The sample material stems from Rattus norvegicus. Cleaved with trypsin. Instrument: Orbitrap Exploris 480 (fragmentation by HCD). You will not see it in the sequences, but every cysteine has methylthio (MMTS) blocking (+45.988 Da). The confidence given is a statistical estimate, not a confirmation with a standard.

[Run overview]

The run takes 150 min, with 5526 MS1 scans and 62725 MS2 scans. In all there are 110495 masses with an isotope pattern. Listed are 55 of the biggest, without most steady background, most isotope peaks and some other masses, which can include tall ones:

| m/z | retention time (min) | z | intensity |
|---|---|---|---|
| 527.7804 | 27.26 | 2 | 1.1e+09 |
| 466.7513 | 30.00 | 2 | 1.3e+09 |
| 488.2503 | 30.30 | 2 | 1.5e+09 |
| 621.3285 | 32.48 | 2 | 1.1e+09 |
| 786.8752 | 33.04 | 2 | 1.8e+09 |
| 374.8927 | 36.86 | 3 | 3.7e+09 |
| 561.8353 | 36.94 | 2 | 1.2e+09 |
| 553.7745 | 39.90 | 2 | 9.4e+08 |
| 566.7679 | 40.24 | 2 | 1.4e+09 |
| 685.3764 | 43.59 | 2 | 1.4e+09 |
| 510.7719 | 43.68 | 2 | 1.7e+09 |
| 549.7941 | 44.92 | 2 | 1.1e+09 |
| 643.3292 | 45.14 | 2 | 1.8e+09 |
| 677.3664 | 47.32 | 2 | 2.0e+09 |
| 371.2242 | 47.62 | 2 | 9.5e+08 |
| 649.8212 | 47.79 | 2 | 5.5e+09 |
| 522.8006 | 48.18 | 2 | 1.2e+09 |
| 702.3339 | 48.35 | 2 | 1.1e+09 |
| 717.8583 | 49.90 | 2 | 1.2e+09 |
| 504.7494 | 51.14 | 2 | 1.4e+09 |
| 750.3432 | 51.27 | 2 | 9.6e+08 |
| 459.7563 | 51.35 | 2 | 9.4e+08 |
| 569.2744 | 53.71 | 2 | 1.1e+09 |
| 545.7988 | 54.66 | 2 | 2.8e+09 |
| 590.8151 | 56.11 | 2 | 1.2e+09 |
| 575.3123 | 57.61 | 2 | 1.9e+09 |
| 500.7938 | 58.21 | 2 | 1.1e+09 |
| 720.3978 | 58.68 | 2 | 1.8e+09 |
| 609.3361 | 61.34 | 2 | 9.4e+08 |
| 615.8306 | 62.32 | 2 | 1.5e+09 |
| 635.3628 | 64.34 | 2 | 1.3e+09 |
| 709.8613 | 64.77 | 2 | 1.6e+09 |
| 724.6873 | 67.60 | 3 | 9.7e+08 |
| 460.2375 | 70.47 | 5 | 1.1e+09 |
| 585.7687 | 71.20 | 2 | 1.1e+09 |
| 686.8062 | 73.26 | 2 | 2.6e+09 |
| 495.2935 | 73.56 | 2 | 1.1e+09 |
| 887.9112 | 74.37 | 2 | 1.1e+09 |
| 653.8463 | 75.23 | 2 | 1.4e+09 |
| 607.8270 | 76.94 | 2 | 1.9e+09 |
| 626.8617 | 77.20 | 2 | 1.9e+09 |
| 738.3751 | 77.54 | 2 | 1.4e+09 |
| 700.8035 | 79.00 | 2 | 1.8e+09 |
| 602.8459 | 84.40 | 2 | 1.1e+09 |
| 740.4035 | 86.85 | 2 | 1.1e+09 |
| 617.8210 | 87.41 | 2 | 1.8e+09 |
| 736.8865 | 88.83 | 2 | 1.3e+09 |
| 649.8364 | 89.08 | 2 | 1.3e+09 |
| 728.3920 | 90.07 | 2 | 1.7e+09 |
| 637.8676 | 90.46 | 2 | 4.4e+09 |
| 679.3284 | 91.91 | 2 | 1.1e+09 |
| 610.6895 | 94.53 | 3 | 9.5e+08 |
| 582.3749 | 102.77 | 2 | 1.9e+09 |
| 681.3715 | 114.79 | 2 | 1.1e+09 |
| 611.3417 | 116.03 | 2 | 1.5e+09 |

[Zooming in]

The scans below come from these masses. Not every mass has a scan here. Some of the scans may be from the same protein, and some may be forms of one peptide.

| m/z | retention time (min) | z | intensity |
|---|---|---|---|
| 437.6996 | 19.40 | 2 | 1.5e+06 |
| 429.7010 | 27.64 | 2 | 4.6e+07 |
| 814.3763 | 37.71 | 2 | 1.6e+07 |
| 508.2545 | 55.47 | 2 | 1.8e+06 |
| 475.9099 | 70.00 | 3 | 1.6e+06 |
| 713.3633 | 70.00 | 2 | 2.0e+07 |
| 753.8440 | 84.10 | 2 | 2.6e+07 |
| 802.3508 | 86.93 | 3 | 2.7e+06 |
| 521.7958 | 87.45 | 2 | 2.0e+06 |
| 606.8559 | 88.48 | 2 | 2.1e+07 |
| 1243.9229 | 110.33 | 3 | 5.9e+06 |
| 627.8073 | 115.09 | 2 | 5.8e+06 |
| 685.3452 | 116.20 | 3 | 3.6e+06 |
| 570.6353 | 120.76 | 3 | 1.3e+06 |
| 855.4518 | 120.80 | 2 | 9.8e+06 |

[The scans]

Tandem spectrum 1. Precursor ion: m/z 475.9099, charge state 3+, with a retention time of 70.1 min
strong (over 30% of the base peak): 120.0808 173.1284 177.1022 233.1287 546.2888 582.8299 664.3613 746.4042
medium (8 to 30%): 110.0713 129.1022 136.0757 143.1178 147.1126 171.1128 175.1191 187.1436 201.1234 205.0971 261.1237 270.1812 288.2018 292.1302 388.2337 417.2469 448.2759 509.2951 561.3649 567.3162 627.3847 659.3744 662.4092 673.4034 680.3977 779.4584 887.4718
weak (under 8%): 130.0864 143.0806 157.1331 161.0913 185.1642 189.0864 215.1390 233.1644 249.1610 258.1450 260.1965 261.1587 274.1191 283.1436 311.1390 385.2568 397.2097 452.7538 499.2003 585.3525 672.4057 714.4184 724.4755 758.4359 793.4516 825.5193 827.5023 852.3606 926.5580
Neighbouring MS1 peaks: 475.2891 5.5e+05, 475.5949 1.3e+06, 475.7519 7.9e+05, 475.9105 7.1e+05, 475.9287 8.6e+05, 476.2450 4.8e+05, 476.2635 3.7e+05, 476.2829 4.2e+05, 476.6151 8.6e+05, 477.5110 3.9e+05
Likeliest peptide: SISTDEMTLSTLK, highly likely
Source protein: Dihydropyrimidine dehydrogenase [NADP(+)] (Dpyd, O89000)
Assignments: y1-H2O (129.1022); y1-NH3 (130.0864); y1 (147.1126); a2 (173.1284); b2 (201.1234); y2 (260.1965); y4 (448.2759); y5 (561.3649); y6 (662.4092); y7 (793.4516)

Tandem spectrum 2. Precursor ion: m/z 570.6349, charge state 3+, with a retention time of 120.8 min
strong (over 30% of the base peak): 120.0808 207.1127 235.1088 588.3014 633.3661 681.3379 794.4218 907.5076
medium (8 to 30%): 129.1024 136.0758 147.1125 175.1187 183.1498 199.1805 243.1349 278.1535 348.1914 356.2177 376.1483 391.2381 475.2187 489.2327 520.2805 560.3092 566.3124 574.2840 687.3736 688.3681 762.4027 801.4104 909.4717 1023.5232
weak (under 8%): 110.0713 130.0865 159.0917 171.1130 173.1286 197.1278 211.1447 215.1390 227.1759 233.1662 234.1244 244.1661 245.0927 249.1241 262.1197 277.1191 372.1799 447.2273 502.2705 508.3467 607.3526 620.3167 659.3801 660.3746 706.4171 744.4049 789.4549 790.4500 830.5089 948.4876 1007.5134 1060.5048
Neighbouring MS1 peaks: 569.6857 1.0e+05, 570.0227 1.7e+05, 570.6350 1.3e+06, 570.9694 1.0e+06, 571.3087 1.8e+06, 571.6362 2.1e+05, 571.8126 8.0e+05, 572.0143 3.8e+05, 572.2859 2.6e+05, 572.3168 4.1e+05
Likeliest peptide: LPYDVVNFEIELMK, almost certain
Source protein: Dihydropyrimidine dehydrogenase [NADP(+)] (Dpyd, O89000)
Assignments: imm(F) (120.0808); y1-H2O (129.1024); y1-NH3 (130.0865); imm(Y) (136.0758); y1 (147.1125); a2 (183.1498); b2 (211.1447); y2 (278.1535); int(IEL) (356.2177); int(EIE) (372.1799); int(PYD) (376.1483); y3 (391.2381); int(PYDV) (475.2187); b4 (489.2327); y4-H2O (502.2705); y4 (520.2805); a5 (560.3092); int(PYDVV) (574.2840); b5 (588.3014); y5 (633.3661); a6 (659.3801); b6 (687.3736); y6-H2O (744.4049); y6 (762.4027); b7 (801.4104); y7 (909.4717); b8 (948.4876); y8 (1023.5232); b9-NH3 (1060.5048)

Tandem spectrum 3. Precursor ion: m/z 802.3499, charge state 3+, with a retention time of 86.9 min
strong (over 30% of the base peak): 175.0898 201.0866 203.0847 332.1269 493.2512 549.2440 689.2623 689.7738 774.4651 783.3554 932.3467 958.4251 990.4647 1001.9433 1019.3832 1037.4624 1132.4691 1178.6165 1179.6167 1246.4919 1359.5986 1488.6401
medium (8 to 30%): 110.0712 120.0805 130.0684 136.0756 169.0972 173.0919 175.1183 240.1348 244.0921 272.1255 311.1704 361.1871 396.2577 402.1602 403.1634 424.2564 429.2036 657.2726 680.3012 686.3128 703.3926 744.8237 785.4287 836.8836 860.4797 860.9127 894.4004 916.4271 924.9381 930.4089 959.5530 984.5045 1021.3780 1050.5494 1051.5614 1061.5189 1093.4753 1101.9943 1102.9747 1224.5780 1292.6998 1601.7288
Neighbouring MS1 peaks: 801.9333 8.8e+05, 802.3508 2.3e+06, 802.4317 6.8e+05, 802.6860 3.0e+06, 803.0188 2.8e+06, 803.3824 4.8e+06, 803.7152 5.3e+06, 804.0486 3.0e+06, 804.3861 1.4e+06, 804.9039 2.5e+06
Likeliest peptide: MAEASGADALELNLSCPHGMGER, almost certain
Source protein: Dihydropyrimidine dehydrogenase [NADP(+)] (Dpyd, O89000)
Assignments: imm(H) (110.0712); int(AE-CO) (173.0919); a2 (175.0898); y1 (175.1183); int(AE) (201.0866); b2 (203.0847); int(GAD) (244.0921); int(AEA) (272.1255); b3 (332.1269); y3 (361.1871); b4 (403.1634); y5 (549.2440); y12^2 (680.3012); y13^2 (744.8237); y7 (783.3554); y15^2 (836.8836); y16^2 (894.4004); y8 (932.3467); y18^2 (958.4251); y19^2 (1001.9433); y9 (1019.3832); y20^2 (1037.4624); y21-NH3^2 (1093.4753); y21^2 (1101.9943); y10 (1132.4691); y12 (1359.5986); y13 (1488.6401); y14 (1601.7288)

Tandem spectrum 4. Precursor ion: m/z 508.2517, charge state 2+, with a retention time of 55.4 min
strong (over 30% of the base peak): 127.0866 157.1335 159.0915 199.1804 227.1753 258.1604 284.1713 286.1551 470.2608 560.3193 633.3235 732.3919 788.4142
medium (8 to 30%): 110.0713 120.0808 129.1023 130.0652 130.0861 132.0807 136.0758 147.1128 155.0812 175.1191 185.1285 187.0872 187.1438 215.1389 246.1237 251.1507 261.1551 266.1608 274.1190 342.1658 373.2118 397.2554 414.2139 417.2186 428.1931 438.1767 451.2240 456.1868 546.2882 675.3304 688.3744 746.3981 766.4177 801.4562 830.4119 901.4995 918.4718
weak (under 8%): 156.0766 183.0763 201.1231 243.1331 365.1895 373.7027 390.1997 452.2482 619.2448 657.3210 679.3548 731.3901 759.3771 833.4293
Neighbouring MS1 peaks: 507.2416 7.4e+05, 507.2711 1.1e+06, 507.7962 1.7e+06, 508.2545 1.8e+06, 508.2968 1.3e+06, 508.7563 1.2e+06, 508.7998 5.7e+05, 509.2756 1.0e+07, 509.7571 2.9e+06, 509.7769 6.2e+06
Likeliest peptide: (-17.03)-QASWYIHK, almost certain
Source protein: a variant or close relative of Dihydropyrimidine dehydrogenase [NADP(+)] (Dpyd, O89000)
Assignments: imm(H) (110.0713); y1-H2O (129.1023); y1-NH3 (130.0861); imm(Y) (136.0758); y1 (147.1128); a2 (155.0812); imm(W) (159.0915); b2 (183.0763); y2-H2O (266.1608); y2 (284.1713); y5-NH3^2 (365.1895); y5^2 (373.7027); y3 (397.2554); int(YIH) (414.2139); y6^2 (417.2186); a4 (428.1931); b4-H2O (438.1767); b4 (456.1868); y4 (560.3193); b5 (619.2448); y5 (746.3981); y6 (833.4293)

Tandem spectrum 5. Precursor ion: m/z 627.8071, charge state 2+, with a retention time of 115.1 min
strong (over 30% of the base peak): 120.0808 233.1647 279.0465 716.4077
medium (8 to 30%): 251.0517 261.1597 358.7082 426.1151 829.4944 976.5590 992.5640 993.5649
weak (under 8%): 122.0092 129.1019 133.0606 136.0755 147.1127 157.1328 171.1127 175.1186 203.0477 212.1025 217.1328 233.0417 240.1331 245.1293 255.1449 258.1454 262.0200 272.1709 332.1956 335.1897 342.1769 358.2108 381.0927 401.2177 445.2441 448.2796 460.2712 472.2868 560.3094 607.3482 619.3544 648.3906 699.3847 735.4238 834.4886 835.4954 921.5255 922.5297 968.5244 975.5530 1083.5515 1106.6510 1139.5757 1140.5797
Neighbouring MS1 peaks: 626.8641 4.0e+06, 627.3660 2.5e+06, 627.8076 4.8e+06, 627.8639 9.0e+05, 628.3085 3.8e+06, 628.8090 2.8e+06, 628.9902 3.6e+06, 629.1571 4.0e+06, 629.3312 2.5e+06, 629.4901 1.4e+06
Likeliest peptide: CEFLPFLSPR, almost certain
Source protein: Dihydropyrimidine dehydrogenase [NADP(+)] (Dpyd, O89000)
Assignments: imm(F) (120.0808); a1 (122.0092); y1 (175.1186); int(PF-CO) (217.1328); int(PF) (245.1293); a2 (251.0517); y2-NH3 (255.1449); y2 (272.1709); b2 (279.0465); y3-NH3 (342.1769); int(FLP) (358.2108); y6^2 (358.7082); b3 (426.1151); int(PFLS) (445.2441); y4 (472.2868); y5 (619.3544); y6-NH3 (699.3847); y6 (716.4077); y7 (829.4944); y8 (976.5590)
Another precursor seems to contribute: FLASVSTVLTSK (2+), giving y1 (147.1127); b2 (261.1597); b3 (332.1956); y3 (335.1897); y6 (648.3906); y7 (735.4238); y8 (834.4886); y9 (921.5255); y10 (992.5640)

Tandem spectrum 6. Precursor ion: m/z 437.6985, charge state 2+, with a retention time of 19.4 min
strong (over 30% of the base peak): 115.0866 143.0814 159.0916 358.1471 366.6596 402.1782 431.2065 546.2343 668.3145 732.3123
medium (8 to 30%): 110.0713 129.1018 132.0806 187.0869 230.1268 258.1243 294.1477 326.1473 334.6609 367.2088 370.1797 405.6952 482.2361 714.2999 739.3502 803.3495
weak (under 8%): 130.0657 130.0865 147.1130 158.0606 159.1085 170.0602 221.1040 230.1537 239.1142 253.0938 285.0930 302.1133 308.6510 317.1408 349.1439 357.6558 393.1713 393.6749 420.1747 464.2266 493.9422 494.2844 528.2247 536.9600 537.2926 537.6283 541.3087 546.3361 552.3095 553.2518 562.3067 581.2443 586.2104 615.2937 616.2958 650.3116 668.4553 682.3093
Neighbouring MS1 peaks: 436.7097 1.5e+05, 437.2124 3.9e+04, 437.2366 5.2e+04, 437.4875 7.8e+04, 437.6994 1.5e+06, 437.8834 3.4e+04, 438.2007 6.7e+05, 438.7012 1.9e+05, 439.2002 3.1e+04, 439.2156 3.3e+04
Likeliest peptide: AAWDHM(+15.99)K, almost certain
Source protein: Peroxisomal multifunctional enzyme type 2 (Hsd17b4, P97852)
Assignments: imm(H) (110.0713); a2 (115.0866); y1-H2O (129.1018); y1-NH3 (130.0865); b2 (143.0814); y1 (147.1130); imm(W) (159.0916); int(AW-CO) (230.1268); int(DH) (253.0938); int(AW) (258.1243); y2 (294.1477); int(WD) (302.1133); y5-CH4SO^2 (334.6609); y5-H2O^2 (357.6558); y5-NH3^2 (358.1471); y5^2 (366.6596); y3-CH4SO (367.2088); y6-CH4SO^2 (370.1797); y6-H2O^2 (393.1713); y6^2 (402.1782); precursor-CH4SO^2 (405.6952); y3 (431.2065); y4-CH4SO (482.2361); y4-H2O (528.2247); y4 (546.2343); a5 (553.2518); b5 (581.2443); int(WDHM(+15.99)) (586.2104); y5-CH4SO (668.3145); y5-H2O (714.2999); y5 (732.3123); y6-CH4SO (739.3502); y6 (803.3495)

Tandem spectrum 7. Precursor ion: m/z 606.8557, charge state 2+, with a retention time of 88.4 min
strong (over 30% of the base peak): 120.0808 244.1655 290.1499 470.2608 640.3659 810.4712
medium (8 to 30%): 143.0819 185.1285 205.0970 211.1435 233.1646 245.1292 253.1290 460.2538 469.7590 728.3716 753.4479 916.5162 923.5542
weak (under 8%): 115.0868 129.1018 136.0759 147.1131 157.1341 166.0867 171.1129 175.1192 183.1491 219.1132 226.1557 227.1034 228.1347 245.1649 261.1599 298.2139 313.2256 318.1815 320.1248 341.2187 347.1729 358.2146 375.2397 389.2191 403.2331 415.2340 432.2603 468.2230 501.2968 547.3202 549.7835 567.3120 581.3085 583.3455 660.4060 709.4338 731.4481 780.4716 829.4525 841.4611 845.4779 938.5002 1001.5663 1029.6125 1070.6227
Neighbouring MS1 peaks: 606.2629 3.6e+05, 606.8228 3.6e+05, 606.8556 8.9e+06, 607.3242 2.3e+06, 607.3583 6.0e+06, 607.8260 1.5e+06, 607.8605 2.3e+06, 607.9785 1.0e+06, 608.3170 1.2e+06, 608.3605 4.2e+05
Likeliest peptide: AAFIGIGLPEPK, almost certain
Source protein: Dihydropyrimidine dehydrogenase [NADP(+)] (Dpyd, O89000)
Assignments: a2 (115.0868); imm(F) (120.0808); y1-H2O (129.1018); b2 (143.0819); y1 (147.1131); int(IG) (171.1129); int(LP-CO) (183.1491); int(LP) (211.1435); int(AF) (219.1132); y2-H2O (226.1557); int(PE) (227.1034); int(GIG) (228.1347); int(FI-CO) (233.1646); y2 (244.1655); int(FI) (261.1599); b3 (290.1499); int(FIG) (318.1815); int(IGIG) (341.2187); a4 (375.2397); int(AFIG) (389.2191); b4 (403.2331); a5 (432.2603); b5 (460.2538); y4 (470.2608); y5 (583.3455); y6 (640.3659); y7 (753.4479); y8 (810.4712); y9 (923.5542); y10 (1070.6227)
Another precursor seems to contribute: ALLANALTSALR (2+), giving y1 (175.1192); b2 (185.1285); b3 (298.2139); y5 (547.3202); y6 (660.4060); y8 (845.4779); y9 (916.5162)

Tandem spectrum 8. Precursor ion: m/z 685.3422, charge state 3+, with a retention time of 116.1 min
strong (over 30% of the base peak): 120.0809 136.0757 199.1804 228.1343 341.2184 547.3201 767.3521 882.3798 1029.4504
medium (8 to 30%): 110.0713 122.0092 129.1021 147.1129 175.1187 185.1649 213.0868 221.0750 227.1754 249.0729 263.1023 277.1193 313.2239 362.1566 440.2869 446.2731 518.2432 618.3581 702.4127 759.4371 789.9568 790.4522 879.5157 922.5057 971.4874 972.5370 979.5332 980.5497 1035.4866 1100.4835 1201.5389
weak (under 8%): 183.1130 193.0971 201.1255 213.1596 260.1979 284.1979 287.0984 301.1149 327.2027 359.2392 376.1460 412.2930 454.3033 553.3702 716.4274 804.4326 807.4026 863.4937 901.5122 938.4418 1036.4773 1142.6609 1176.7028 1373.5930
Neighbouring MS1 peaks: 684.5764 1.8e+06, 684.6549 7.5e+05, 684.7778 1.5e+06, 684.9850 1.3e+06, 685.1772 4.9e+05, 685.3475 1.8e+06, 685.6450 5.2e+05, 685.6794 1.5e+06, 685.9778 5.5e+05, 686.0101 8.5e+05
Likeliest peptide: GAVIVLGAGDTAFDCATSALR, almost certain
Source protein: Dihydropyrimidine dehydrogenase [NADP(+)] (Dpyd, O89000)
Assignments: imm(F) (120.0809); y1 (175.1187); int(VI-CO) (185.1649); int(VI) (213.1596); b3 (228.1343); int(FD) (263.1023); int(AVI) (284.1979); int(GAGD) (301.1149); a4 (313.2239); b4 (341.2184); y3 (359.2392); a5 (412.2930); b5 (440.2869); y4 (446.2731); y5 (547.3201); b6 (553.3702); y6 (618.3581); y7 (767.3521); y8 (882.3798); y9 (1029.4504); y10 (1100.4835); y11 (1201.5389); y13 (1373.5930)

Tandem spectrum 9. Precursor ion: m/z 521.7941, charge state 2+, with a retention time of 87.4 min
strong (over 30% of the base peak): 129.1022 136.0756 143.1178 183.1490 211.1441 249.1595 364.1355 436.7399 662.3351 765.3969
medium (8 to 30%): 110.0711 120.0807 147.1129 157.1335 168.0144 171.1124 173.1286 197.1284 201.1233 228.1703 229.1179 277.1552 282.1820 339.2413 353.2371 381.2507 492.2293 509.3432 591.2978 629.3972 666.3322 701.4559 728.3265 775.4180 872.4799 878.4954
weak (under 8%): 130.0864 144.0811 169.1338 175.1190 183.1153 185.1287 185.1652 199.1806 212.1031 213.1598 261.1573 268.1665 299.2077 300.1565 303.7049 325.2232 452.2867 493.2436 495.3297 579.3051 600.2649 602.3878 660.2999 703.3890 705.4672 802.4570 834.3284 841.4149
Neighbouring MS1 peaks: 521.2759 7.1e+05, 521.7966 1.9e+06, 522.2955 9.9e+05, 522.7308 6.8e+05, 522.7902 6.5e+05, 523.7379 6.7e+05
Likeliest peptide: GLPLAVKPVC, almost certain
Source protein: Dihydropyrimidine dehydrogenase [NADP(+)] (Dpyd, O89000)
Assignments: a2 (143.1178); y1 (168.0144); b2 (171.1124); b3 (268.1665); int(PLA) (282.1820); int(AVK) (299.2077); int(VKP) (325.2232); y3 (364.1355); b4 (381.2507); y8^2 (436.7399); b5 (452.2867); y4 (492.2293); int(PLAVK) (509.3432); y5 (591.2978); y6 (662.3351); y7 (775.4180); y8 (872.4799)

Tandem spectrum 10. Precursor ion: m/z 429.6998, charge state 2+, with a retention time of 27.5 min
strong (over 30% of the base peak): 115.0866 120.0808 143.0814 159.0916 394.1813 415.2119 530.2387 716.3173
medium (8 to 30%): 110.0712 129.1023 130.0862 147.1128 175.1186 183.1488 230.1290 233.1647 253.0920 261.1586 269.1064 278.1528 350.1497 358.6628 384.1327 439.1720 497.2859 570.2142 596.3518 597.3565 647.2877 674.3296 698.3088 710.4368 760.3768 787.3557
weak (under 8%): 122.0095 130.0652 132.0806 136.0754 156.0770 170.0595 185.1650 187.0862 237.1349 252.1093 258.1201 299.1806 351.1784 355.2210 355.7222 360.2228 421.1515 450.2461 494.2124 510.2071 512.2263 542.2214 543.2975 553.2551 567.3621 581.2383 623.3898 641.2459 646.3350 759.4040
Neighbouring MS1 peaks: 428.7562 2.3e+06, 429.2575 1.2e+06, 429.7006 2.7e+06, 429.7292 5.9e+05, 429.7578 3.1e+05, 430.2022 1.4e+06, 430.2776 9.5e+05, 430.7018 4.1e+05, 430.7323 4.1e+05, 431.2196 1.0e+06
Compared with scan 6, the neutral mass is about 16.00 Da lighter. The peaks in common include scan 6's b2 and y1. Moved by the same mass, divided by the ion's charge: scan 6's y2 to 278.1528, y3 to 415.2119, y4 to 530.2387, y5 to 716.3173, y5^2 to 358.6628.
Likeliest peptide: AAWDHMK, almost certain
Source protein: Peroxisomal multifunctional enzyme type 2 (Hsd17b4, P97852)
Assignments: imm(H) (110.0712); a2 (115.0866); y1-H2O (129.1023); y1-NH3 (130.0862); b2 (143.0814); y1 (147.1128); imm(W) (159.0916); int(DH) (253.0920); int(HM) (269.1064); y2 (278.1528); y5-NH3^2 (350.1497); y5^2 (358.6628); int(DHM) (384.1327); y6^2 (394.1813); y3 (415.2119); int(WDH) (439.1720); int(AWDH) (510.2071); y4-H2O (512.2263); y4 (530.2387); int(WDHM) (570.2142); y5-H2O (698.3088); y5 (716.3173); y6 (787.3557)

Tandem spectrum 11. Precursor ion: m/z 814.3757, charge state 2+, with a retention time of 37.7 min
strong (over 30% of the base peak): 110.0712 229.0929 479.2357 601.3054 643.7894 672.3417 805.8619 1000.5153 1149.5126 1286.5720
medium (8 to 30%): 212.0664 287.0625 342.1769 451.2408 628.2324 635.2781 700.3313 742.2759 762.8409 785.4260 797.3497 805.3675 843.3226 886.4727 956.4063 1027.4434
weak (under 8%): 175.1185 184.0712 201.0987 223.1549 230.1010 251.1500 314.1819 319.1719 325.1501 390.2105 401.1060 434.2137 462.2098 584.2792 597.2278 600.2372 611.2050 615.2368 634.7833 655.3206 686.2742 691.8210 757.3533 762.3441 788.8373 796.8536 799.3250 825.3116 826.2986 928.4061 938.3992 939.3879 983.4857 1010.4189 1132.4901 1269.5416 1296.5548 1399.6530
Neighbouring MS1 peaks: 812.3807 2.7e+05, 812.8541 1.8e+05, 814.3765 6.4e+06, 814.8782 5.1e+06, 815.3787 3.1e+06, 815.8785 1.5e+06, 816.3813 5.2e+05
Likeliest peptide: NNIHCNTIAPNAGSR, almost certain
Source protein: Peroxisomal multifunctional enzyme type 2 (Hsd17b4, P97852)
Assignments: imm(H) (110.0712); y1 (175.1185); a2 (201.0987); b2-NH3 (212.0664); int(IH-CO) (223.1549); b2 (229.0929); int(IH) (251.1500); int(HC) (287.0625); a3 (314.1819); y3 (319.1719); b3-NH3 (325.1501); b3 (342.1769); y4 (390.2105); int(HCN) (401.1060); a4 (451.2408); b4-NH3 (462.2098); b4 (479.2357); y6-NH3 (584.2792); a5 (600.2372); y6 (601.3054); b5-NH3 (611.2050); b5 (628.2324); y12-H2O^2 (634.7833); y12-NH3^2 (635.2781); y12^2 (643.7894); y7-NH3 (655.3206); y7 (672.3417); y13-NH3^2 (691.8210); y13^2 (700.3313); b6 (742.2759); y14^2 (757.3533); y8 (785.4260); precursor-H2O^2 (805.3675); precursor-NH3^2 (805.8619); b7-H2O (825.3116); b7-NH3 (826.2986); b7 (843.3226); y9 (886.4727); a8 (928.4061); b8-H2O (938.3992); b8-NH3 (939.3879); b8 (956.4063); y10-NH3 (983.4857); y10 (1000.5153); b9-NH3 (1010.4189); b9 (1027.4434); y11-NH3 (1132.4901); y11 (1149.5126); y12-NH3 (1269.5416); y12 (1286.5720); y13 (1399.6530)

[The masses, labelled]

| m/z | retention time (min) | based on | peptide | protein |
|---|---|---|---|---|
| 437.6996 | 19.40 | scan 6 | AAWDHM(+15.99)K | Hsd17b4 |
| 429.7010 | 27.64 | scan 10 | AAWDHMK | Hsd17b4 |
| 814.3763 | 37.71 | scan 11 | NNIHCNTIAPNAGSR | Hsd17b4 |
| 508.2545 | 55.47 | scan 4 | (-17.03)-QASWYIHK | a variant or close relative of Dpyd |
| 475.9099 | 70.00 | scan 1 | SISTDEMTLSTLK | Dpyd |
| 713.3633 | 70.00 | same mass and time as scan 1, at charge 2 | SISTDEMTLSTLK | Dpyd |
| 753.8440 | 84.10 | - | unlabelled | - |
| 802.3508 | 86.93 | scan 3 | MAEASGADALELNLSCPHGMGER | Dpyd |
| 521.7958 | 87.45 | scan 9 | GLPLAVKPVC | Dpyd |
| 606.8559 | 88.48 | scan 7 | AAFIGIGLPEPK | Dpyd |
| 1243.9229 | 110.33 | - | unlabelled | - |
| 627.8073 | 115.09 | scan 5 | CEFLPFLSPR | Dpyd |
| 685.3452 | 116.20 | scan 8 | GAVIVLGAGDTAFDCATSALR | Dpyd |
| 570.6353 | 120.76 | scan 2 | LPYDVVNFEIELMK | Dpyd |
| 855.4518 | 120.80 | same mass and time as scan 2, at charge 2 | LPYDVVNFEIELMK | Dpyd |

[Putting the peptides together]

- Scans 1, 2, 3, 4, 5, 7, 8 and 9: 8 peptides of Dihydropyrimidine dehydrogenase [NADP(+)] (Dpyd, O89000) or of its close relatives.
- Scans 6, 10 and 11: 2 peptides of Peroxisomal multifunctional enzyme type 2 (Hsd17b4, P97852). These scans cover residues 133-139 and 185-199 of its 735 residues.